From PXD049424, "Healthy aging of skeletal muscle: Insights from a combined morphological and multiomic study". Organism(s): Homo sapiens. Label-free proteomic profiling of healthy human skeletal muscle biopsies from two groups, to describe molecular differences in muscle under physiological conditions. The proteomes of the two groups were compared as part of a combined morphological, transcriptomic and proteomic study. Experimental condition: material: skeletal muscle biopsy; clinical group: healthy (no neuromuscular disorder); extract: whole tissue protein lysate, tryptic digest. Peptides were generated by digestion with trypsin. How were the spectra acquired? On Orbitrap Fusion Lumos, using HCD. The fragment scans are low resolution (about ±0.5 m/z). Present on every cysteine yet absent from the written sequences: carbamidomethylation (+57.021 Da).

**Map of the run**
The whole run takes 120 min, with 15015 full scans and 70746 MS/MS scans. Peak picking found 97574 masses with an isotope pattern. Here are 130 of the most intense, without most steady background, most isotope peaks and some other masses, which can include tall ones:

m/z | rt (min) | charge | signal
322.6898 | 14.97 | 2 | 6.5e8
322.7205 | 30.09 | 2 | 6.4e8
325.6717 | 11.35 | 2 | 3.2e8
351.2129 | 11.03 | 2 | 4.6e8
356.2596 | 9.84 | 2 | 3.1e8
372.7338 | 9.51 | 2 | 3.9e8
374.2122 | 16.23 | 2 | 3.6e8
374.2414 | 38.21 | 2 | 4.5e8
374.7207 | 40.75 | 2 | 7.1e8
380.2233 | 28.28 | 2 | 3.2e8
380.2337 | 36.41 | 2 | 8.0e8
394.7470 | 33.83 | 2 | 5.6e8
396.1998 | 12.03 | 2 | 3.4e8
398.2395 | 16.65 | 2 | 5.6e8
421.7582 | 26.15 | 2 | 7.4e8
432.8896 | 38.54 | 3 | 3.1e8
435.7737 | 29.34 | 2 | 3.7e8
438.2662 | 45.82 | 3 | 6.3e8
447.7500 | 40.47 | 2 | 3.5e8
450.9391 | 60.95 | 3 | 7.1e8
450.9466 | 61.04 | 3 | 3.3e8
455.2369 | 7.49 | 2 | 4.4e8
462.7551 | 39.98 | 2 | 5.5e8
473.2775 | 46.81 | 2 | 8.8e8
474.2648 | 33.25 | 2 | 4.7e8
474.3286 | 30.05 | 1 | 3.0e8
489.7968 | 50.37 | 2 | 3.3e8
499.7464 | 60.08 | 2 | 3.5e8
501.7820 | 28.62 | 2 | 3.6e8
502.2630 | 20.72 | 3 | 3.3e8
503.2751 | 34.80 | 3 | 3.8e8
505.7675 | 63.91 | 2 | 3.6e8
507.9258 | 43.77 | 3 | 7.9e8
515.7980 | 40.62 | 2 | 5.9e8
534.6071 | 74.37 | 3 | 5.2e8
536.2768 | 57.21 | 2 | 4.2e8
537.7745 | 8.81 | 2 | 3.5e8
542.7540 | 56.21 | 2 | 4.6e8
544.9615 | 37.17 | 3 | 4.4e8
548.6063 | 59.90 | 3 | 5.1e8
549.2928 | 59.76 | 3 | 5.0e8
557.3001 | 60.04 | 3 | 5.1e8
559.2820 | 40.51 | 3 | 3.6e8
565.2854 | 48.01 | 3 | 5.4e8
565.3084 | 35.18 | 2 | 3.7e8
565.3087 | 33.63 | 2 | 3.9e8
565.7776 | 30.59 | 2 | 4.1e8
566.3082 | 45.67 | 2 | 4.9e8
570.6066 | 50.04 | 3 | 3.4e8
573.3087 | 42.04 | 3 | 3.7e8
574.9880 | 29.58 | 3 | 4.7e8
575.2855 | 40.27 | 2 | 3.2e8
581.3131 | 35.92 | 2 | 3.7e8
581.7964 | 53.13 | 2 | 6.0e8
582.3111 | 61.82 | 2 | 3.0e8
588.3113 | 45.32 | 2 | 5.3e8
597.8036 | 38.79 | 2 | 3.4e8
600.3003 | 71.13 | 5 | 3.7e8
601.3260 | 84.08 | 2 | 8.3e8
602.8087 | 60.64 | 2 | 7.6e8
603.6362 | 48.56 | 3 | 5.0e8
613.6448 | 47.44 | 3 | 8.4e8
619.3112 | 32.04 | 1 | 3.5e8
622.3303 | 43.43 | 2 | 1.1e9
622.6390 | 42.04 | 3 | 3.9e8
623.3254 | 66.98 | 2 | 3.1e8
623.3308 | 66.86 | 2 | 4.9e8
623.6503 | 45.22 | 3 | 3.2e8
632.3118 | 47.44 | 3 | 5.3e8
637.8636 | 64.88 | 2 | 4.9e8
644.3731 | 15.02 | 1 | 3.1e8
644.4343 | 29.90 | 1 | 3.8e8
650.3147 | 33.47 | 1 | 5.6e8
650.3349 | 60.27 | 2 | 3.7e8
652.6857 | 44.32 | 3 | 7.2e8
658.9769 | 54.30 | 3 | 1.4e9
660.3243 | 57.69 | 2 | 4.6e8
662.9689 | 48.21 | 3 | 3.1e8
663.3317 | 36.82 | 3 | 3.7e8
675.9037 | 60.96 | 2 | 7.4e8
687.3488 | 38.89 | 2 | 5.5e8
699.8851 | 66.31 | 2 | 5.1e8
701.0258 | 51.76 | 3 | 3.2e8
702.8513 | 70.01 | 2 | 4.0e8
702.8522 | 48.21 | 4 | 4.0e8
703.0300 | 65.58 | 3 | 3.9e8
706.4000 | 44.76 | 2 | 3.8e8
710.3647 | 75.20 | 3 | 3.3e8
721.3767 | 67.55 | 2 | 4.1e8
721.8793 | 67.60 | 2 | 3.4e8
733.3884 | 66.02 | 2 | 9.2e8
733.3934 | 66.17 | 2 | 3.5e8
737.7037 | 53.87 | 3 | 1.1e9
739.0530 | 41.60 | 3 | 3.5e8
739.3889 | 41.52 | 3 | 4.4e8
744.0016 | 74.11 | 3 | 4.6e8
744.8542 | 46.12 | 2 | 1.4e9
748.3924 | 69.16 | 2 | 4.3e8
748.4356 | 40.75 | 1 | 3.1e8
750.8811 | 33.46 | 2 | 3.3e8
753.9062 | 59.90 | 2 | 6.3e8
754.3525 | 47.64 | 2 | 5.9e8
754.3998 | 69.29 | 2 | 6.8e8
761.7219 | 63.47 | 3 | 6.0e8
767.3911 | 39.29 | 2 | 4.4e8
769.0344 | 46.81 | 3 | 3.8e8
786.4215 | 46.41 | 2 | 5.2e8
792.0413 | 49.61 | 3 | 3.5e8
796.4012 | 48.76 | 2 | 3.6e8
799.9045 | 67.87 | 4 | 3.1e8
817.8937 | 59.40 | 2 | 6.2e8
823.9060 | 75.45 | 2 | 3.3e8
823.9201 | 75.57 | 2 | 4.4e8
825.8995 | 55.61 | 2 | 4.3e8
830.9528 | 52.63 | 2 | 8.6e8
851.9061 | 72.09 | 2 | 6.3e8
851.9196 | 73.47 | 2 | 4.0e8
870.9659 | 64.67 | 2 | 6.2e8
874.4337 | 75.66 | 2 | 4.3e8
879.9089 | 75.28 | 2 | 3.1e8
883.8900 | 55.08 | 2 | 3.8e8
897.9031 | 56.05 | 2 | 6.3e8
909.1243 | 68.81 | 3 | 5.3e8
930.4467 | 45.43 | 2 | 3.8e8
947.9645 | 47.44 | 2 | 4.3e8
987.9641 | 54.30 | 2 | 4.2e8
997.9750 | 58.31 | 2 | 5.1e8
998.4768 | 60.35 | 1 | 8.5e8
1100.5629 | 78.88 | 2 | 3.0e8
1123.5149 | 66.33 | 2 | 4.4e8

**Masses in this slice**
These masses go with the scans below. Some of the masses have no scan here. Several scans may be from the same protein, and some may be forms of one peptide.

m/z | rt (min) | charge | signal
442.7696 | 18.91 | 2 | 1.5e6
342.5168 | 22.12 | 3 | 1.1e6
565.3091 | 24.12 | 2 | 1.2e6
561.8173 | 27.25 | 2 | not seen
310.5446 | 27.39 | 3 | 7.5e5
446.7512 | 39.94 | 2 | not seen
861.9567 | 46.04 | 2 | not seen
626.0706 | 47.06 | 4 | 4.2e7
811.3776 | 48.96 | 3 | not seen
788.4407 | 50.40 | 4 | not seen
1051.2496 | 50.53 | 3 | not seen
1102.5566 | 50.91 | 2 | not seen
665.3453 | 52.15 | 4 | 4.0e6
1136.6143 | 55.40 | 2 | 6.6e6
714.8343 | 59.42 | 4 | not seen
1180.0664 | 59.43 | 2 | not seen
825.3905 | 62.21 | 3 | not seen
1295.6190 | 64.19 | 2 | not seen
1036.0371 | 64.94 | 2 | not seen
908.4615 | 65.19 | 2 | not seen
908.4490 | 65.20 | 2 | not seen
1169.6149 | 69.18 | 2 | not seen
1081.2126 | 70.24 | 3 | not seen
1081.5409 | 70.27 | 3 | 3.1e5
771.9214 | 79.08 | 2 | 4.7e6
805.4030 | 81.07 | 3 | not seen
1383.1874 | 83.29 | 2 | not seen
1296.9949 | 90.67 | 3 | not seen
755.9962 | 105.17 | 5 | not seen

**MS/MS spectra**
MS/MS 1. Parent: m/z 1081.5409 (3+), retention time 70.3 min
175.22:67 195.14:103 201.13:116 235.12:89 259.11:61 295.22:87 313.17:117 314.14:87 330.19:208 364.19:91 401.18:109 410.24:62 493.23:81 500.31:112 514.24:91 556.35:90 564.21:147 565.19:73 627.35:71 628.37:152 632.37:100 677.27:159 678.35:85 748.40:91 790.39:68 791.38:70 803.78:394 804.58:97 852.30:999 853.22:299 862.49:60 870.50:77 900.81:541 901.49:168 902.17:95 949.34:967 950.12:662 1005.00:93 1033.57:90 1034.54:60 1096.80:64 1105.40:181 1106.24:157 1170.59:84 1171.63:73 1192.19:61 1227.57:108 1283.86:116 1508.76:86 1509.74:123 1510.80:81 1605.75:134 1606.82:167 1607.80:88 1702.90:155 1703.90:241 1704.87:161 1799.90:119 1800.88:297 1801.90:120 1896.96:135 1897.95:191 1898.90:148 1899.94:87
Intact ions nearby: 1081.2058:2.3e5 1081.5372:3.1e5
Sequences that fit: {"YAEEALLAGDPSQPPPPPLQ[Deamidated]HYLEQPVER": "moderate"}
Peak annotations:
y1: 175.22
y4: 500.31
y5: 628.37
y7: 870.50
y8: 1033.57
y9: 1170.59
y12: 1509.74
y13: 1606.82
y13(2+): 803.78
y14: 1703.90
y14(2+): 852.30
y15: 1800.88
y15(2+): 900.81
y16: 1897.95
y16(2+): 949.34
y22(2+): 1227.57
y23(2+): 1283.86
b2: 235.12
b3: 364.19
b4: 493.23
b5: 564.21
b6: 677.27
b7: 790.39
y17-NH3(2+) or y17-H2O(2+): 1005.00
y19(2+) or b21(2+): 1105.40
b5 isotope: 565.19
b6 isotope: 678.35
y8 isotope: 1034.54
y9 isotope: 1171.63
y12 isotope: 1510.80
y13 isotope: 1607.80
y14 isotope: 1704.87
y15 isotope: 1801.90
y16 isotope: 1898.90

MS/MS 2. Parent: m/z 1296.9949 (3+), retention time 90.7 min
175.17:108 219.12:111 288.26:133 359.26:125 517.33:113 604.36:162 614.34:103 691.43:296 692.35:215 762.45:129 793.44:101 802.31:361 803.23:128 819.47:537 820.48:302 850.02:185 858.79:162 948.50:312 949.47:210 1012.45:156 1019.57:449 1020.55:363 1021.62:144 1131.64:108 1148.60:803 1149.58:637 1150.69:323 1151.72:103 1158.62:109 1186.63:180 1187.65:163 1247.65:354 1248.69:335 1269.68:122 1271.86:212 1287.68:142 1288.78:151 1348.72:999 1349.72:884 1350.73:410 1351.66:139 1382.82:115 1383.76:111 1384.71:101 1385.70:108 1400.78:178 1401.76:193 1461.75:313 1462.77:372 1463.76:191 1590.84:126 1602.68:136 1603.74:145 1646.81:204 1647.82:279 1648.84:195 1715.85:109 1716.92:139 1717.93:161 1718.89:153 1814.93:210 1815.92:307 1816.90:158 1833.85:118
Sequences that fit: {"FAISQSGASHSLTISDLVLEDAGQITVEAEGASSSAALR": "high"}
Peak annotations:
y1: 175.17
y2: 288.26
y3: 359.26
y5: 517.33
y6: 604.36
y7: 691.43
y9: 819.47
y10: 948.50
y11: 1019.57
y12: 1148.60
y13: 1247.65
y14: 1348.72
y15: 1461.75
y17: 1646.81
y18: 1717.93
b2: 219.12
b12: 1186.63
b13: 1287.68
b14: 1400.78
b16: 1602.68
b16(2+): 802.31
b17: 1715.85
b17(2+): 858.79
b18: 1814.93
y12-NH3: 1131.64
y19-NH3: 1815.92
b13-H2O: 1269.68
b14-H2O: 1382.82
a12: 1158.62
y8 or b8: 762.45
b32-H2O(2+) or y32-H2O(2+): 1590.84
y9 isotope: 820.48
y10 isotope: 949.47
y11 isotope: 1020.55
y12 isotope: 1149.58
b12 isotope: 1187.65
y13 isotope: 1248.69
y14 isotope: 1349.72
b14 isotope: 1401.76
b16 isotope: 1603.74
b17 isotope: 1716.92
y18 isotope: 1718.89
y19-NH3 isotope: 1816.90

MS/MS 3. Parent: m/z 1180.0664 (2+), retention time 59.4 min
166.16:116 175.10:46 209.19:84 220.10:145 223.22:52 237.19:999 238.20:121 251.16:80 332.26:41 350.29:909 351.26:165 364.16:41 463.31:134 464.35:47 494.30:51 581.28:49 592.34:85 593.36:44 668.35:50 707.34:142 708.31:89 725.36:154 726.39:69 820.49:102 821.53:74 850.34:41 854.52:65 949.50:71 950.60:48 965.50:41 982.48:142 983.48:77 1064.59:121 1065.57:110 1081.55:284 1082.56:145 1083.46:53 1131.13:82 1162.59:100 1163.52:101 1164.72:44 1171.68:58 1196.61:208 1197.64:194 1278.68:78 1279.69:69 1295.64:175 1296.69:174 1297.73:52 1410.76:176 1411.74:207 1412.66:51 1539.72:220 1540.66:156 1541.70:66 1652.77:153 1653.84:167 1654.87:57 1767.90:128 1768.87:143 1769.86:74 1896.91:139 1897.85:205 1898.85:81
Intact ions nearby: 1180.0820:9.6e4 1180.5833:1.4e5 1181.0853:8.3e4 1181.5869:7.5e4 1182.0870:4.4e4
Sequences that fit: {"VHIIEDLEDVDVQEGSSATFR": "high"}
Peak annotations:
y1: 175.10
y4: 494.30
y5: 581.28
y6: 668.35
y7: 725.36
y8: 854.52
y9: 982.48
y10: 1081.55
y11: 1196.61
y12: 1295.64
y13: 1410.76
y14: 1539.72
y15: 1652.77
y16: 1767.90
y17: 1896.91
b2: 237.19
b3: 350.29
b4: 463.31
b5: 592.34
b7: 820.49
b8: 949.50
b9: 1064.59
b10: 1163.52
b11: 1278.68
y9-NH3: 965.50
b2-NH3: 220.10
b3-H2O: 332.26
a2: 209.19
b6 or y7-H2O: 707.34
b3 isotope: 351.26
b4 isotope: 464.35
b5 isotope: 593.36
y7 isotope: 726.39
b8 isotope: 950.60
y9 isotope: 983.48
y10 isotope: 1082.56
b10 isotope: 1164.72
y11 isotope: 1197.64
b11 isotope: 1279.69
y12 isotope: 1296.69
y14 isotope: 1540.66
y15 isotope: 1653.84
y16 isotope: 1768.87

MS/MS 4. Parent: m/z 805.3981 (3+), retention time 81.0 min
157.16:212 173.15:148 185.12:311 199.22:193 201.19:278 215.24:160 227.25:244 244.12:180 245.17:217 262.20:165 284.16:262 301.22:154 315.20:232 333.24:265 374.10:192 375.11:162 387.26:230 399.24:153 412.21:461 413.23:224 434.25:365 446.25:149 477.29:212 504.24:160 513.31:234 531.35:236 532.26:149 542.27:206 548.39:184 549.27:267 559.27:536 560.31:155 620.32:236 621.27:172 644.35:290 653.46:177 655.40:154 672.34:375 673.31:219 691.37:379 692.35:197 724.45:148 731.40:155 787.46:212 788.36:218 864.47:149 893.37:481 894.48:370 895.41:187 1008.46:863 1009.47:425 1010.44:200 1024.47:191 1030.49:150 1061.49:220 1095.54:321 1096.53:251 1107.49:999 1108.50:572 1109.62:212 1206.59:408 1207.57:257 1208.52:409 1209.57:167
Sequences that fit: {"AENPLGAASAAAALVVDSDAADTASR": "very high"}
Peak annotations:
y2: 262.20
y3: 333.24
y4: 434.25
y5: 549.27
y6: 620.32
y7: 691.37
y9: 893.37
y10: 1008.46
y11: 1107.49
y12: 1206.59
y15(2+): 731.40
b2: 201.19
b3: 315.20
b4: 412.21
b7: 653.46
b8: 724.45
b12: 1024.47
b13: 1095.54
b13(2+): 548.39
b14: 1208.52
y1-H2O: 157.16
y2-H2O: 244.12
y2-NH3: 245.17
y8-H2O: 788.36
b10-H2O: 864.47
a2: 173.15
y7 isotope: 692.35
y10 isotope: 1009.47
b13 isotope: 1096.53
y11 isotope: 1108.50
y12 isotope: 1207.57
b14 isotope: 1209.57

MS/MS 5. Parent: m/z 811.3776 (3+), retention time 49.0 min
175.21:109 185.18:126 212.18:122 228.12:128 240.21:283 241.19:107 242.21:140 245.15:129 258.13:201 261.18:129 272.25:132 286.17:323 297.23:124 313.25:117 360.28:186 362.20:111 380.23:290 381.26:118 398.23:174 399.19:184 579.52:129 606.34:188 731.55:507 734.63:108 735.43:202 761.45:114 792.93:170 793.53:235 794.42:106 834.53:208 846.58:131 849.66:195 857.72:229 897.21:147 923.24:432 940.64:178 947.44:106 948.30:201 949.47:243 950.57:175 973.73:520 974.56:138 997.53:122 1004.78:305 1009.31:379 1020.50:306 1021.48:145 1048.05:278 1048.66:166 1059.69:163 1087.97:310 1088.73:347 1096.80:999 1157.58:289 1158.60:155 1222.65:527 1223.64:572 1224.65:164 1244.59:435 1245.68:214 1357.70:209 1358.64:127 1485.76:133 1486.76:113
Sequences that fit: no confident match

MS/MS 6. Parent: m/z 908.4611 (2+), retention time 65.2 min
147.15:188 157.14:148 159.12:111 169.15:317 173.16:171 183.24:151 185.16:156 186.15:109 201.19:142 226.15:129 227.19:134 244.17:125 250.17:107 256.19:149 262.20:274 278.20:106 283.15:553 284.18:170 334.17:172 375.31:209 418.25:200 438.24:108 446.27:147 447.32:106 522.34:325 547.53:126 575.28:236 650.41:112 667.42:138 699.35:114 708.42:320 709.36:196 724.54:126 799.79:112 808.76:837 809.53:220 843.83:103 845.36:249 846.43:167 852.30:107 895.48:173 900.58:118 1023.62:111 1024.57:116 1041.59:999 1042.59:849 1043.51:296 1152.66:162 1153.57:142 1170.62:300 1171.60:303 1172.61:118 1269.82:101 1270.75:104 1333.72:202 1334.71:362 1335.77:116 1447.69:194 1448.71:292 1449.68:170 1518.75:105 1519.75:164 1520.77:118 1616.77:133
Sequences that fit: {"ISPANYEPVHWFLDK": "very high"}
Peak annotations:
y1: 147.15
y2: 262.20
y3: 375.31
y4: 522.34
y5: 708.42
y6: 845.36
y8: 1041.59
y9: 1170.62
y10: 1333.72
y10(2+): 667.42
y11: 1447.69
y11(2+): 724.54
y12: 1518.75
y13(2+): 808.76
b2: 201.19
y2-H2O: 244.17
y8-H2O: 1023.62
y8-NH3: 1024.57
y9-H2O: 1152.66
b2-H2O: 183.24
a2: 173.16
immonium W: 159.12
y6 isotope: 846.43

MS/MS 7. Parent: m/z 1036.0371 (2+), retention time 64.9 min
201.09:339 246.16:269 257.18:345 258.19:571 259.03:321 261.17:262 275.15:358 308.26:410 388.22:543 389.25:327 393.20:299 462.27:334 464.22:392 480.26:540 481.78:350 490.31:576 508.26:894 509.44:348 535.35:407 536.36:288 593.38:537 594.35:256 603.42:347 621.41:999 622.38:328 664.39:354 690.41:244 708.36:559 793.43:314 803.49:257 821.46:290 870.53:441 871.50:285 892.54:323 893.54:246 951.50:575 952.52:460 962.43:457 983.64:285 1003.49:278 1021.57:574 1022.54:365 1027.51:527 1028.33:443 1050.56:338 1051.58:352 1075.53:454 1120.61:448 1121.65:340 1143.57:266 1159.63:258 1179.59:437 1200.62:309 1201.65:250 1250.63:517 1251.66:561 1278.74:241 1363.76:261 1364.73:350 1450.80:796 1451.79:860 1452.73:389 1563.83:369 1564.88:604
Sequences that fit: {"EALGHLSLAEVGTEEFLQK": "very high"}
Peak annotations:
y2: 275.15
y3: 388.22
y4: 535.35
y5: 664.39
y6: 793.43
y8: 951.50
y9: 1050.56
y10: 1179.59
y11: 1250.63
y12: 1363.76
y13: 1450.80
y14: 1563.83
b2: 201.09
b5: 508.26
b6: 621.41
b7: 708.36
b8: 821.46
b9: 892.54
b10: 1021.57
b11: 1120.61
b13: 1278.74
y2-H2O: 257.18
b5-H2O: 490.31
b6-H2O: 603.42
b7-H2O: 690.41
b8-H2O: 803.49
b10-H2O: 1003.49
b12-H2O: 1159.63
a5: 480.26
a6: 593.38
b5 isotope: 509.44
b6 isotope: 622.38
b10 isotope: 1022.54
b11 isotope: 1121.65
y13 isotope: 1451.79

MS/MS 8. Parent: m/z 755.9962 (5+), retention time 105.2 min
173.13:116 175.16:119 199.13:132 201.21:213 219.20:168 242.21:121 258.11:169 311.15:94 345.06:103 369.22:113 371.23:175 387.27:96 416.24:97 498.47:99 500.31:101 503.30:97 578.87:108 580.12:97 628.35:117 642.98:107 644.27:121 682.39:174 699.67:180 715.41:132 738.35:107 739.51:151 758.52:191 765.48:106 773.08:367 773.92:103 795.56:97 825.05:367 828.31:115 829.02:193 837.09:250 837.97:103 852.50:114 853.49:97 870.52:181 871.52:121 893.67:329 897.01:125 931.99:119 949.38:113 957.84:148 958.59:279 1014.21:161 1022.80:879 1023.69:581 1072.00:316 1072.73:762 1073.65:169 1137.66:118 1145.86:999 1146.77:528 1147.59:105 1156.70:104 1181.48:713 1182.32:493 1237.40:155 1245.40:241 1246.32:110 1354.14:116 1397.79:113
Sequences that fit: {"LSSVIQELLSSEQAFVEELQFLQSHHLQHLER via the M+1 peak": "high"}
Peak annotations:
y1: 175.16
y5: 682.39
y6: 795.56
y9: 1156.70
y9(2+): 578.87
y10(2+): 642.98
y11: 1397.79
y11(2+): 699.67
y12(2+): 773.08
y13(2+): 837.09
y14(2+): 893.67
y16(2+): 1022.80
y17(2+): 1072.00
y18(2+): 1145.86
y19(2+): 1181.48
y20(2+): 1245.40
b2: 201.21
b4: 387.27
b5: 500.31
b6: 628.35
b8: 870.52
b24(2+): 1354.14
b4-H2O: 369.22
b7-H2O: 739.51
b8-H2O: 852.50
b22-H2O(2+): 1237.40
a2: 173.13
b8 isotope: 871.52

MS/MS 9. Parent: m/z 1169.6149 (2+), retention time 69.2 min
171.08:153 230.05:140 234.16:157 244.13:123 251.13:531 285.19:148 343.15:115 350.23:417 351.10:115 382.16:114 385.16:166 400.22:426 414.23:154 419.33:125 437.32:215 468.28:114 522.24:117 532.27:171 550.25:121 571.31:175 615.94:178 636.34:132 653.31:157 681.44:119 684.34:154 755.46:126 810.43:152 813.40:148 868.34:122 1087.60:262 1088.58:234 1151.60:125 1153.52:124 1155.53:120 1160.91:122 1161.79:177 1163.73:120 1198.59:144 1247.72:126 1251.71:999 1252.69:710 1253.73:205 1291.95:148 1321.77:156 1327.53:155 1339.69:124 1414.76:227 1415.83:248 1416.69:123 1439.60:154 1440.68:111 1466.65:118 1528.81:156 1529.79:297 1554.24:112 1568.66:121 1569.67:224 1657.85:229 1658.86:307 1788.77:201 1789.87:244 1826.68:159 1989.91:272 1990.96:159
Sequences that fit: {"LHVSLMENYPGTLQALGEPIR": "very high"}
Peak annotations:
y3: 385.16
y5: 571.31
y6: 684.34
y7: 755.46
y12: 1251.71
y13: 1414.76
y14: 1528.81
y15: 1657.85
y16: 1788.77
b2: 251.13
b3: 350.23
b4: 437.32
b5: 550.25
b6: 681.44
b7: 810.43
b9: 1087.60
b2-NH3: 234.16
b4-H2O: 419.33
b5-H2O: 532.27
a5: 522.24
a6: 653.31
p-H2O(2+): 1160.91
b3 isotope: 351.10
y12 isotope: 1252.69
y13 isotope: 1415.83
y16 isotope: 1789.87

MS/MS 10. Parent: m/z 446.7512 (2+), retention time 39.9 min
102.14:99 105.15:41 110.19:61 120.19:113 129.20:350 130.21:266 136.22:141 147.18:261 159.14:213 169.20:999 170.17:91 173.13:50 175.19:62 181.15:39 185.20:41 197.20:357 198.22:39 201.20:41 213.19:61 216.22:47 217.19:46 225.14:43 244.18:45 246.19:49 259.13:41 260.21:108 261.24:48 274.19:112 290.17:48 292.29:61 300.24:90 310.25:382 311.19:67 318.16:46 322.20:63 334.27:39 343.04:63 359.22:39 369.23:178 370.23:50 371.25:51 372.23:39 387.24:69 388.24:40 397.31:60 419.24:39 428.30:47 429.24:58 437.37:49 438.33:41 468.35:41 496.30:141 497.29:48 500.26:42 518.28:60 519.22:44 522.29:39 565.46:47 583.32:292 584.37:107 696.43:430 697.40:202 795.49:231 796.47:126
Sequences that fit: {"PVISWYK": "very high"}
Peak annotations:
y1: 147.18
y3: 496.30
y4: 583.32
y5: 696.43
y6: 795.49
b2: 197.20
b4: 397.31
y1-H2O: 129.20
a2: 169.20
y2 or b3: 310.25
immonium Y: 136.22
immonium W: 159.14
y3 isotope: 497.29
y4 isotope: 584.37
y5 isotope: 697.40
y6 isotope: 796.47

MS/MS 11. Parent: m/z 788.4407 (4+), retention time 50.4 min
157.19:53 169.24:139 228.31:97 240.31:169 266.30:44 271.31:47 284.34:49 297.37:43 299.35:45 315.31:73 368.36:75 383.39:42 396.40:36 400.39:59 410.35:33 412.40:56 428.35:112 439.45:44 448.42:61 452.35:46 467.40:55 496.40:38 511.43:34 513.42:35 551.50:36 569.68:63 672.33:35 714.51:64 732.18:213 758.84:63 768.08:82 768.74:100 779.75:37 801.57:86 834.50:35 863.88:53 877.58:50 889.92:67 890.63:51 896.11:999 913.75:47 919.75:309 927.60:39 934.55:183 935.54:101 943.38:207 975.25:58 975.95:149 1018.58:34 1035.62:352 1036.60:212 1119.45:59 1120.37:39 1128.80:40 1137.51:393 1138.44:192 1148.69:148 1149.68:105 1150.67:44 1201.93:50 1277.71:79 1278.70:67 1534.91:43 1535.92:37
Sequences that fit: {"VGAPAAPSVKPQQQQEPLAAVRPPLGDLSTK": "high"}
Peak annotations:
y4: 448.42
y9: 927.60
y15: 1534.91
y15(2+): 768.08
y21(2+): 1137.51
b2: 157.19
b3: 228.31
b5: 396.40
b6: 467.40
y15 isotope: 1535.92

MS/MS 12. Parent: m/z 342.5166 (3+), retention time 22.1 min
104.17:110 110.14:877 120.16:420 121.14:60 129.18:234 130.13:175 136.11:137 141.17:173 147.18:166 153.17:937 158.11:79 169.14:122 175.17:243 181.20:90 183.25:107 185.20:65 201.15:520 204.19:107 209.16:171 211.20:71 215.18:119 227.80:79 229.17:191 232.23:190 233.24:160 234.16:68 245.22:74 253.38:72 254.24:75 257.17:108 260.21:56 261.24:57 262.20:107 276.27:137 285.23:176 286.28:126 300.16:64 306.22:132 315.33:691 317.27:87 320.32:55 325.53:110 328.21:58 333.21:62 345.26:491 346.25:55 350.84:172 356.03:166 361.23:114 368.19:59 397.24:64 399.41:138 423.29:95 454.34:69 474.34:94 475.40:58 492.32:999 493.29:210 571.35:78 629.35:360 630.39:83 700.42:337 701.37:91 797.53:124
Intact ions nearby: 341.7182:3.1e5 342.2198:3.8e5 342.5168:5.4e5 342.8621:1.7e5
Sequences that fit: {"PMPAHFIGR": "very high"}
Peak annotations:
y1: 175.17
y2: 232.23
y3: 345.26
y4: 492.32
y5: 629.35
y5(2+): 315.33
y6: 700.42
y6(2+): 350.84
y7: 797.53
y7(2+): 399.41
b2: 229.17
b4: 397.24
y1-NH3: 158.11
y2-NH3: 215.18
y3-NH3: 328.21
b2-H2O: 211.20
a2: 201.15
immonium M: 104.17
immonium H: 110.14
immonium F: 120.16
y4 isotope: 493.29
y5 isotope: 630.39
y6 isotope: 701.37

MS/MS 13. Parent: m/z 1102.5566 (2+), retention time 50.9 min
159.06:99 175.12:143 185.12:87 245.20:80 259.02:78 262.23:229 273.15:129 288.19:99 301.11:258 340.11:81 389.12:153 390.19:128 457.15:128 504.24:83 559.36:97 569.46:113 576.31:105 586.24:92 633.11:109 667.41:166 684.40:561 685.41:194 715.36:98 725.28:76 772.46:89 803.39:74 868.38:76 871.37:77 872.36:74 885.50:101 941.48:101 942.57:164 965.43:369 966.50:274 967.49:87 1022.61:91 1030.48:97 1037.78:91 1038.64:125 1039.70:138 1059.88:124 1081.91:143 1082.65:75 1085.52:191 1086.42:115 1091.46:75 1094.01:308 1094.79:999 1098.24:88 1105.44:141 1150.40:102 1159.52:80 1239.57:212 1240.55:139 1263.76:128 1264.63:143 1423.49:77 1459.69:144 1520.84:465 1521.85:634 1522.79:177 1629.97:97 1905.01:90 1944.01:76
Sequences that fit: {"RVLAEDAGEIQFVAENAESR": "very high"}
Peak annotations:
y1: 175.12
y2: 262.23
y5: 576.31
y9: 1022.61
y10: 1150.40
y11: 1263.76
y13(2+): 725.28
y14: 1520.84
b5: 569.46
b6: 684.40
b9: 941.48
y2-NH3: 245.20
y5-NH3: 559.36
b6-NH3: 667.41
p-H2O(2+): 1094.01
b6 isotope: 685.41

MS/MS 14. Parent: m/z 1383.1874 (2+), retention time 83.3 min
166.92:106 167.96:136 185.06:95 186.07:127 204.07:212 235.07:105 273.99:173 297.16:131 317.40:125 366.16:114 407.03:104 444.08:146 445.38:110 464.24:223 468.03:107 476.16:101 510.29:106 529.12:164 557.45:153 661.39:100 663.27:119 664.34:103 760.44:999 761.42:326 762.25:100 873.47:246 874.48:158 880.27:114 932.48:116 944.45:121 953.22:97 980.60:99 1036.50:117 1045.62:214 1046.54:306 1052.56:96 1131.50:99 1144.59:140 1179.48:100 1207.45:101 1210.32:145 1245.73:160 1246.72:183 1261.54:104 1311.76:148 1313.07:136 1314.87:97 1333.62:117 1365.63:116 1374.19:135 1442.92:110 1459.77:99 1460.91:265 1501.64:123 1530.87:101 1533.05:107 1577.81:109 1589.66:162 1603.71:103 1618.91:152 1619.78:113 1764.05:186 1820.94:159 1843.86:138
Sequences that fit: {"YSCSFGDQTTSATLTVTALPAQFIGK via the M+1 peak": "very high"}
Peak annotations:
y2: 204.07
y3: 317.40
y4: 464.24
y6: 663.27
y7: 760.44
y8: 873.47
y9: 944.45
y10: 1045.62
y11: 1144.59
y12: 1245.73
y14: 1459.77
y15: 1530.87
b9: 1046.54
b17: 1820.94
y2-H2O: 186.07
y14-NH3: 1442.92
b14-H2O: 1501.64
b15-NH3: 1603.71
y7 isotope: 761.42
y8 isotope: 874.48

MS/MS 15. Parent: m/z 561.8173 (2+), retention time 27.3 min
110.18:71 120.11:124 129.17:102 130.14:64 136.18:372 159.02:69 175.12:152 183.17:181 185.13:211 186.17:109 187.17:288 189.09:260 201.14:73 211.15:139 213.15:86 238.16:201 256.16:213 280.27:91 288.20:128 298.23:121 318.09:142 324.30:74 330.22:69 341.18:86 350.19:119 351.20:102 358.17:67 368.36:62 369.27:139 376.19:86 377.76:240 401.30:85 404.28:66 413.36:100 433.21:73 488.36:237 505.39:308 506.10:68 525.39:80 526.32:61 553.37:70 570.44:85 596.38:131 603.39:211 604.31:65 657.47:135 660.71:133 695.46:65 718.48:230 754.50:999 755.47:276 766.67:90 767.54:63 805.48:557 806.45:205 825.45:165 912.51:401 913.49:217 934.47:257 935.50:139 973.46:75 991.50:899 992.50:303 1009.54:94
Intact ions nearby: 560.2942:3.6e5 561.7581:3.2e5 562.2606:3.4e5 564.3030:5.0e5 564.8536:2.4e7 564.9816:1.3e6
Sequences that fit: {"LPSAPSGGAPIR": "very high"}
Peak annotations:
y1: 175.12
y2: 288.20
y6: 570.44
y7: 657.47
y8: 754.50
y8(2+): 377.76
y9: 825.45
y9(2+): 413.36
y10: 912.51
y11: 1009.54
y11(2+): 505.39
b2: 211.15
b3: 298.23
b4: 369.27
y3-NH3: 368.36
y9-H2O(2+): 404.28
b3-H2O: 280.27
a2: 183.17
a4: 341.18
y8 isotope: 755.47
y10 isotope: 913.49

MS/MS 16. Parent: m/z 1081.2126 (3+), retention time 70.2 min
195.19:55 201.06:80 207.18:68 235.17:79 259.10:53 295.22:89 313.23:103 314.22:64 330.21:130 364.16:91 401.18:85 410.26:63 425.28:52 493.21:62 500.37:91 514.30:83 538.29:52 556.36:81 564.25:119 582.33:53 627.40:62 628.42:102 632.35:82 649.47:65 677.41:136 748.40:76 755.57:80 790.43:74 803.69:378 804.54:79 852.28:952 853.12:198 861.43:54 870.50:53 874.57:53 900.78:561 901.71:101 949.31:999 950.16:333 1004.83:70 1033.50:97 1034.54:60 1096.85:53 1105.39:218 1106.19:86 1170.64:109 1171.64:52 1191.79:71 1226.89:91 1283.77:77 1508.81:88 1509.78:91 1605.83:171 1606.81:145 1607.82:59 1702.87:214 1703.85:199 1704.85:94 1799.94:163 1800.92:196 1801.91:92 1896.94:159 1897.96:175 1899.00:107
Sequences that fit: {"YAEEALLAGDPSQPPPPPLQHYLEQPVER": "very high"}
Peak annotations:
y4: 500.37
y5: 628.42
y7: 870.50
y9: 1170.64
y12: 1508.81
y13: 1605.83
y13(2+): 803.69
y14: 1702.87
y14(2+): 852.28
y15: 1799.94
y15(2+): 900.78
y16: 1896.94
y16(2+): 949.31
y22(2+): 1226.89
b2: 235.17
b3: 364.16
b4: 493.21
b5: 564.25
b6: 677.41
b7: 790.43
b8: 861.43
a2: 207.18
y8 or b10: 1033.50
y19(2+) or b21(2+): 1105.39
y9 isotope: 1171.64
y12 isotope: 1509.78
y13 isotope: 1606.81
y14 isotope: 1703.85
y15 isotope: 1800.92
y16 isotope: 1897.96

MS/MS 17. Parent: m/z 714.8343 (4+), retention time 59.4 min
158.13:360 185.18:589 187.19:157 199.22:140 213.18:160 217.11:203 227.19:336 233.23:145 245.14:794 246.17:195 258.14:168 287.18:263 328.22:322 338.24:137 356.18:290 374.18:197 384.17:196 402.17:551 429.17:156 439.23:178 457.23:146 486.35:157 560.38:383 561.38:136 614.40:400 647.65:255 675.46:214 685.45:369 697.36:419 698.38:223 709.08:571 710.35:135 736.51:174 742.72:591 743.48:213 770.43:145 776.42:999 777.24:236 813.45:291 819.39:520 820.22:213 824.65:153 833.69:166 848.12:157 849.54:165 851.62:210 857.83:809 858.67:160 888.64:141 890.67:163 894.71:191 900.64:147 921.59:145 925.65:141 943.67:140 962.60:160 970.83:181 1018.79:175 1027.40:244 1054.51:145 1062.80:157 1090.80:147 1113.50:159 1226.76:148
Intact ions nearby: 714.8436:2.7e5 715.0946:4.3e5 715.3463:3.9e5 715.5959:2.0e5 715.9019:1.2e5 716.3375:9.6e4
Sequences that fit: unidentified

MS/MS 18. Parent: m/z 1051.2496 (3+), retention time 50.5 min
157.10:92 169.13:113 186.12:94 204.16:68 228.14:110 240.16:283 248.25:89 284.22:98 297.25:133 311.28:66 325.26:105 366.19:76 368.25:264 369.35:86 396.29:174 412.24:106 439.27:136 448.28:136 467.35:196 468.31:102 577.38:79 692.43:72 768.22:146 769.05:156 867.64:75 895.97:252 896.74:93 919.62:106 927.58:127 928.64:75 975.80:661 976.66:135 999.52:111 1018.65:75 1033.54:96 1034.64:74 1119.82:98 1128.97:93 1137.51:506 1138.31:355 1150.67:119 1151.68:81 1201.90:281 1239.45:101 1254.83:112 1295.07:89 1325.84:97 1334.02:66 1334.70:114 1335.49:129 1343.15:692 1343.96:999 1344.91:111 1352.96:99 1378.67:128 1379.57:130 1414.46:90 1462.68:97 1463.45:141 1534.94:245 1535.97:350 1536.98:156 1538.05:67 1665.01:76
Sequences that fit: {"VGAPAAPSVKPQQQ[Deamidated]QEPLAAVRPPLGDLSTK": "very low", "VGAPAAPSVKPQQQQ[Deamidated]EPLAAVRPPLGDLSTK": "very low", "VGAPAAPSVKPQQ[Deamidated]QQEPLAAVRPPLGDLSTK": "very low", "VGAPAAPSVKPQ[Deamidated]QQQEPLAAVRPPLGDLSTK": "very low"}
Peak annotations under the best match:
y2: 248.25
y4: 448.28
y9: 927.58
y15: 1534.94
y15(2+): 768.22
y21(2+): 1137.51
y22(2+): 1201.90
y25(2+): 1343.15
y26(2+): 1378.67
y26(3+): 919.62
y27(2+): 1414.46
y28(2+): 1462.68
y29(3+): 999.52
y30(3+): 1018.65
b2: 157.10
b3: 228.14
b4: 325.26
b5: 396.29
b6: 467.35
b27(2+): 1352.96
a4: 297.25
a5: 368.25
y28(3+) or b11: 975.80
y24(2+) or b26(2+): 1295.07
y9 isotope: 928.64

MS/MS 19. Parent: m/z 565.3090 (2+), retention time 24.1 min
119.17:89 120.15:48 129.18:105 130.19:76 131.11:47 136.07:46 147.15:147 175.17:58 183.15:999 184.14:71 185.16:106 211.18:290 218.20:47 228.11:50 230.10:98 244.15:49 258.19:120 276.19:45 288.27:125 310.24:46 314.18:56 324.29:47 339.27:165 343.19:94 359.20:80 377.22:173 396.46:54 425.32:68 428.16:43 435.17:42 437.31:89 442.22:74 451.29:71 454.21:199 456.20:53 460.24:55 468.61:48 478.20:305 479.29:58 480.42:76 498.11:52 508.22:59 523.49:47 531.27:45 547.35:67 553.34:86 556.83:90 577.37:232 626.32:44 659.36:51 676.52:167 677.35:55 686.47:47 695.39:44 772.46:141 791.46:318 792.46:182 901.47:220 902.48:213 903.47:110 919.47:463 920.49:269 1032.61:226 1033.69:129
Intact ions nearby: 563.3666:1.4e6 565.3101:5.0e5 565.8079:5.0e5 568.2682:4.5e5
Sequences that fit: {"PLQDVVTTEK": "very high"}
Peak annotations:
y1: 147.15
y2: 276.19
y3: 377.22
y4: 478.20
y5: 577.37
y6: 676.52
y7: 791.46
y8: 919.47
y9: 1032.61
b2: 211.18
b3: 339.27
b4: 454.21
b5: 553.34
y1-H2O: 129.18
y2-H2O: 258.19
y3-H2O: 359.20
y6-NH3: 659.36
y8-H2O: 901.47
b4-NH3: 437.31
a2: 183.15
y4 isotope: 479.29
y6 isotope: 677.35
y7 isotope: 792.46
y8 isotope: 920.49
y9 isotope: 1033.69

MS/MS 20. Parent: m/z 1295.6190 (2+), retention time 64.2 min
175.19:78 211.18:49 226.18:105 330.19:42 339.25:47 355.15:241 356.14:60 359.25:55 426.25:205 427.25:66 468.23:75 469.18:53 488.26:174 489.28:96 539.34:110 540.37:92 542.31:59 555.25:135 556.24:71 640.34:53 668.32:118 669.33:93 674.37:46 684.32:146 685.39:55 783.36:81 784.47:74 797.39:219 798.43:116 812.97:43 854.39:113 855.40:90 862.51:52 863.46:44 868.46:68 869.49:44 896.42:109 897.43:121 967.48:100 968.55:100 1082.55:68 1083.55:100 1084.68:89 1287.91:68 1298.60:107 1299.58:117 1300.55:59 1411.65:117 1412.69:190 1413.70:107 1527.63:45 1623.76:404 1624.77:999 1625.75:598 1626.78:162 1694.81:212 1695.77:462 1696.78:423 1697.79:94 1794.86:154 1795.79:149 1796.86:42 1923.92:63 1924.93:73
Sequences that fit: {"LPQEAEEVAPDLSEGYSTADELAR": "very high"}
Peak annotations:
y1: 175.19
y3: 359.25
y4: 488.26
y6: 674.37
y8: 862.51
y10: 1082.55
y12: 1298.60
y13: 1411.65
y15: 1623.76
y16: 1694.81
y17(2+): 897.43
b2: 211.18
b3: 339.25
b4: 468.23
b5: 539.34
b6: 668.32
b7: 797.39
b8: 896.42
b9: 967.48
a6: 640.34
a8: 868.46
b7 isotope: 798.43

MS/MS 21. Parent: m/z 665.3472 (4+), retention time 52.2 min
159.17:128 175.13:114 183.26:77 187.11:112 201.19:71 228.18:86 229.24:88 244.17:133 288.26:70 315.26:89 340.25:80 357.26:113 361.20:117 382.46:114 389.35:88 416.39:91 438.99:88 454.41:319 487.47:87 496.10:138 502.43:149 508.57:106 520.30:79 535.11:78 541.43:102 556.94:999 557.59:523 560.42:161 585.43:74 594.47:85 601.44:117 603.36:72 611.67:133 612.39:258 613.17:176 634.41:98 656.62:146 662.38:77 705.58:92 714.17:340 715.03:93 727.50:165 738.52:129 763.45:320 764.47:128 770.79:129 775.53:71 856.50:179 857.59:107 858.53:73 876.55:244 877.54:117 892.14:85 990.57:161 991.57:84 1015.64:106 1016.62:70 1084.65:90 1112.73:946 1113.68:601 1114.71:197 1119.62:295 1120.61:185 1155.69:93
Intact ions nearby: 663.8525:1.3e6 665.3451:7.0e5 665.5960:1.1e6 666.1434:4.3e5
Sequences that fit: {"TPLHANELNEIDAQPGGYHVLTLR": "very high"}
Peak annotations:
y1: 175.13
y2: 288.26
y3: 389.35
y4: 502.43
y5: 601.44
y6: 738.52
y9: 1015.64
y10: 1112.73
y12(2+): 656.62
y13(2+): 714.17
y14(2+): 770.79
y16(2+): 892.14
b5: 520.30
b6: 634.41
b7: 763.45
b7(2+): 382.46
b8: 876.55
b8(2+): 438.99
b9: 990.57
b9(2+): 496.10
b10: 1119.62
b10(2+): 560.42
y10(2+) or y15(3+): 556.94
b7 isotope: 764.47
b8 isotope: 877.54
b9 isotope: 991.57
y9 isotope: 1016.62
y10 isotope: 1113.68
b10 isotope: 1120.61

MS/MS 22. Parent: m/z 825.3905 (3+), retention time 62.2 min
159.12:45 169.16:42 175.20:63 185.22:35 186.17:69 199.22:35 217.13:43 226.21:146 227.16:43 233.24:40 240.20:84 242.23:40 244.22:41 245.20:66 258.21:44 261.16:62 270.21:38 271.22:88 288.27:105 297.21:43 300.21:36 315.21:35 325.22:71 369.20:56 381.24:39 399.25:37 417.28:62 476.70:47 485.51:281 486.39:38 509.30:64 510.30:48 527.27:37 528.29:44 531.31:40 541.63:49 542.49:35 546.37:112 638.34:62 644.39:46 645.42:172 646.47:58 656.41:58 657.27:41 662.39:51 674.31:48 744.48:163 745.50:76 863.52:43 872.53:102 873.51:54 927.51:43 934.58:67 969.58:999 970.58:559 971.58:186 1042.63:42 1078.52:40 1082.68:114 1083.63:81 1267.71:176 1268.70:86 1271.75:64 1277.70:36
Sequences that fit: {"EQEGTESTTDEGQLPQVVEELR": "very high"}
Peak annotations:
y1: 175.20
y2: 288.27
y3: 417.28
y4: 546.37
y5: 645.42
y6: 744.48
y7: 872.53
y8: 969.58
y8(2+): 485.51
y9: 1082.68
y11: 1267.71
b2: 258.21
b6: 674.31
b10: 1078.52
y2-H2O: 270.21
y2-NH3: 271.22
y3-H2O: 399.25
b2-H2O: 240.20
b3-H2O: 369.20
b5-H2O: 527.27
y5 isotope: 646.47
y6 isotope: 745.50
y7 isotope: 873.51
y8 isotope: 970.58
y9 isotope: 1083.63
y11 isotope: 1268.70

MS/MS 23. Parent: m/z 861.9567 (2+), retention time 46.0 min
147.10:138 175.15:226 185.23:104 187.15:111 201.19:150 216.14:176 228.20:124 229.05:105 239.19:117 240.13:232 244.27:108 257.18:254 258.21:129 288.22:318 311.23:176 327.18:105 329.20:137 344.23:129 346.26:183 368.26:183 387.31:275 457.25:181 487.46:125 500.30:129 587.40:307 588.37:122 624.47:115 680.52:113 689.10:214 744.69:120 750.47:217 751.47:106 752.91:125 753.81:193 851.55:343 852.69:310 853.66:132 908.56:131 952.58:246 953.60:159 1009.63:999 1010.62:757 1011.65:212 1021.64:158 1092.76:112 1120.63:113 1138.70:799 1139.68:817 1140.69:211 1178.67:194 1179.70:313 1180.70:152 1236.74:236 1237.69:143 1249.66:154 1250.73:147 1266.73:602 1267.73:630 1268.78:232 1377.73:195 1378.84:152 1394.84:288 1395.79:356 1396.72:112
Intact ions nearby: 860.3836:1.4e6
Sequences that fit: {"LSQQQEGTTYSLVLR": "very high"}
Peak annotations:
y1: 175.15
y2: 288.22
y3: 387.31
y4: 500.30
y5: 587.40
y6: 750.47
y7: 851.55
y8: 952.58
y9: 1009.63
y10: 1138.70
y11: 1266.73
y12: 1394.84
b2: 201.19
b3: 329.20
b4: 457.25
y10-H2O: 1120.63
y11-NH3: 1249.66
y12-NH3: 1377.73
b3-H2O: 311.23
y5 isotope: 588.37
y6 isotope: 751.47
y8 isotope: 953.60
y9 isotope: 1010.62
y11-NH3 isotope: 1250.73
y12-NH3 isotope: 1378.84

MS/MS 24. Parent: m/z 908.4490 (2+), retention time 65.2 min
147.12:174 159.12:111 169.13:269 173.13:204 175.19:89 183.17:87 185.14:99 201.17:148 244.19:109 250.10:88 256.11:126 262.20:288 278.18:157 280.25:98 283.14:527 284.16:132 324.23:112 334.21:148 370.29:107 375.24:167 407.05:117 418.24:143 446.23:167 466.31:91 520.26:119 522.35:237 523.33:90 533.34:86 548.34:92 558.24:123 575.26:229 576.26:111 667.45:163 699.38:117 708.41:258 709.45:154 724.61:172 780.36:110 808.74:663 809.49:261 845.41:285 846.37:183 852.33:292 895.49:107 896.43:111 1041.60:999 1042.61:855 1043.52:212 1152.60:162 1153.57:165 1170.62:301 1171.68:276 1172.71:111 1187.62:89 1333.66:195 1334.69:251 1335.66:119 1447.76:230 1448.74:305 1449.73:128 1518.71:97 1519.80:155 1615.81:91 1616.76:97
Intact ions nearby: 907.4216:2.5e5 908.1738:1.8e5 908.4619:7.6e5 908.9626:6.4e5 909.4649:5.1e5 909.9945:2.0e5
The same precursor as scan 6 and at about the same time. Shared peaks include that scan's y8, y9, y10, y10(2+), y11, y11(2+), y12 and y13(2+).
Sequences that fit: {"ISPANYEPVHWFLDK": "high"}
Peak annotations:
y1: 147.12
y2: 262.20
y3: 375.24
y4: 522.35
y5: 708.41
y6: 845.41
y8: 1041.60
y9: 1170.62
y10: 1333.66
y10(2+): 667.45
y11: 1447.76
y11(2+): 724.61
y12: 1518.71
y13: 1615.81
y13(2+): 808.74
b2: 201.17
y2-H2O: 244.19
y9-H2O: 1152.60
y9-NH3: 1153.57
b2-H2O: 183.17
b3-H2O: 280.25
b5-NH3: 466.31
a2: 173.13
immonium W: 159.12
y4 isotope: 523.33
y5 isotope: 709.45
y6 isotope: 846.37
y9 isotope: 1171.68
y13 isotope: 1616.76

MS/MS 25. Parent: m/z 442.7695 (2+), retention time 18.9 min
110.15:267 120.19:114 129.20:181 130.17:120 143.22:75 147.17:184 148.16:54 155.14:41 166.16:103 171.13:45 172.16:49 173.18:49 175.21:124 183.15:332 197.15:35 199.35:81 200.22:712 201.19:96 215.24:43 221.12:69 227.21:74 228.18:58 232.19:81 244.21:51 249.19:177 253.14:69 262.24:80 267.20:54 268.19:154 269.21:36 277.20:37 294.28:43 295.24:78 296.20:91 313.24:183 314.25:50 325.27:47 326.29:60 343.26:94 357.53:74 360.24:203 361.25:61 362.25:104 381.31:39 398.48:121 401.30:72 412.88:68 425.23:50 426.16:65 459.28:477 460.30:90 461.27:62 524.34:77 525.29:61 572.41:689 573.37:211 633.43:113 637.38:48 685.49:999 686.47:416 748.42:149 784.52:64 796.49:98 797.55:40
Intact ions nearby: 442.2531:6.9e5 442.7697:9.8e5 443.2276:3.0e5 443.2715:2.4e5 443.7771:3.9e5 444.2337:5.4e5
Sequences that fit: {"AQLLVQGR": "very high"}
Peak annotations:
y1: 175.21
y2: 232.19
y3: 360.24
y4: 459.28
y5: 572.41
y6: 685.49
b2: 200.22
b3: 313.24
y2-NH3: 215.24
y7-NH3: 796.49
b2-NH3: 183.15
b3-H2O: 295.24
b3-NH3: 296.20
a2: 172.16
y3-NH3 or y6(2+): 343.26
y3 isotope: 361.25
y4 isotope: 460.30
y5 isotope: 573.37
y6 isotope: 686.47
y7-NH3 isotope: 797.55

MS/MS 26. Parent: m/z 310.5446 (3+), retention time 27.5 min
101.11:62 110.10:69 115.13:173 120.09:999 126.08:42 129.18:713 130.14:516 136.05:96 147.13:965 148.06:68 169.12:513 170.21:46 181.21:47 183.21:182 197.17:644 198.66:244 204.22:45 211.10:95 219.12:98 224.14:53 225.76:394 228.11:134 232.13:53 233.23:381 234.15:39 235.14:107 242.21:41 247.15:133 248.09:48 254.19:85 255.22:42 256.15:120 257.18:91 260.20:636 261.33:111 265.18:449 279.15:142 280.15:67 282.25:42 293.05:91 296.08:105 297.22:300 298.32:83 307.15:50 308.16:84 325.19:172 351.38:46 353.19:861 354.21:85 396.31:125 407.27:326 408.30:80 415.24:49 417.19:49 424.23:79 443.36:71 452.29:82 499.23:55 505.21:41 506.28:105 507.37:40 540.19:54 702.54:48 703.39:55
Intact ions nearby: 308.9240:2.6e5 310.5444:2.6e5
Sequences that fit: {"VKPVVFLK": "very high"}
Peak annotations:
y1: 147.13
y2: 260.20
y3: 407.27
y4: 506.28
y6: 702.54
b2: 228.11
b3: 325.19
b4: 424.23
y1-H2O: 129.18
y2-H2O: 242.21
b2-NH3: 211.10
b3-NH3: 308.16
a3: 297.22
immonium F: 120.09
y3 isotope: 408.30
y4 isotope: 507.37

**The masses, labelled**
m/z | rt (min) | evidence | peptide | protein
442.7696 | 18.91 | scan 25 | AQLLVQGR | OBSCN
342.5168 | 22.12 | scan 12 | PMPAHFIGR | OBSCN
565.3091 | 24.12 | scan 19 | PLQDVVTTEK | OBSCN
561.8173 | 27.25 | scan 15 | LPSAPSGGAPIR | OBSCN
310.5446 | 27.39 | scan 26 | VKPVVFLK | OBSCN
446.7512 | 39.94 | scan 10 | PVISWYK | OBSCN
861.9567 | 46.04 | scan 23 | LSQQQEGTTYSLVLR | OBSCN
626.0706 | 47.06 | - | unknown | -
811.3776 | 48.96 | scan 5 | unknown | -
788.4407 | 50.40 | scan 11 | VGAPAAPSVKPQQQQEPLAAVRPPLGDLSTK | OBSCN
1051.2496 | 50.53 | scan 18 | VGAPAAPSVKPQQQ[Deamidated]QEPLAAVRPPLGDLSTK (only a guess) | OBSCN, if the peptide is right
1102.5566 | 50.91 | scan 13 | RVLAEDAGEIQFVAENAESR | OBSCN
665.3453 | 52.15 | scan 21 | TPLHANELNEIDAQPGGYHVLTLR | OBSCN
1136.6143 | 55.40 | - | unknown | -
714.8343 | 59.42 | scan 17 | unknown | -
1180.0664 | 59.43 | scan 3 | VHIIEDLEDVDVQEGSSATFR | OBSCN
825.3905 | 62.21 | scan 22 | EQEGTESTTDEGQLPQVVEELR | OBSCN
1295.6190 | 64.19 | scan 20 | LPQEAEEVAPDLSEGYSTADELAR | OBSCN
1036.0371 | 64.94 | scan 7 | EALGHLSLAEVGTEEFLQK | OBSCN
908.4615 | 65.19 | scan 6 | ISPANYEPVHWFLDK | OBSCN
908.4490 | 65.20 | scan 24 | ISPANYEPVHWFLDK | OBSCN
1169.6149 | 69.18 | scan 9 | LHVSLMENYPGTLQALGEPIR | OBSCN
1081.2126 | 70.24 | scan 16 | YAEEALLAGDPSQPPPPPLQHYLEQPVER | OBSCN
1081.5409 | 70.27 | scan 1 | YAEEALLAGDPSQPPPPPLQ[Deamidated]HYLEQPVER (uncertain) | OBSCN, if the peptide is right
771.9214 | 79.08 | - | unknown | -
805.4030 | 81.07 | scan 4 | AENPLGAASAAAALVVDSDAADTASR | OBSCN
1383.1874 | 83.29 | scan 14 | YSCSFGDQTTSATLTVTALPAQFIGK via the M+1 peak | OBSCN
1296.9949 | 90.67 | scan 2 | FAISQSGASHSLTISDLVLEDAGQITVEAEGASSSAALR | OBSCN
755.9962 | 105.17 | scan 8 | LSSVIQELLSSEQAFVEELQFLQSHHLQHLER via the M+1 peak | OBSCN

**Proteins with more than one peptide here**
- Scans 2, 3, 4, 6, 7, 8, 9, 10, 11, 12, 13, 14, 15, 16, 19, 20, 21, 22, 23, 24, 25 and 26: 21 peptides of Obscurin (OBSCN, Q5VST9). These scans cover residues 186-211, 1944-1982, 2171-2180, 2261-2280, 2644-2651, 2996-3003, 3005-3025, 3028-3066, 3254-3279, 3359-3367, 4771-4794, 4835-4865, 5246-5267, 5520-5538, 5694-5725, 5807-5835, 5878-5898, 6043-6049, 6403-6417 and 6985-6996 of its 7968 residues. Scans 1 and 18 may belong here too.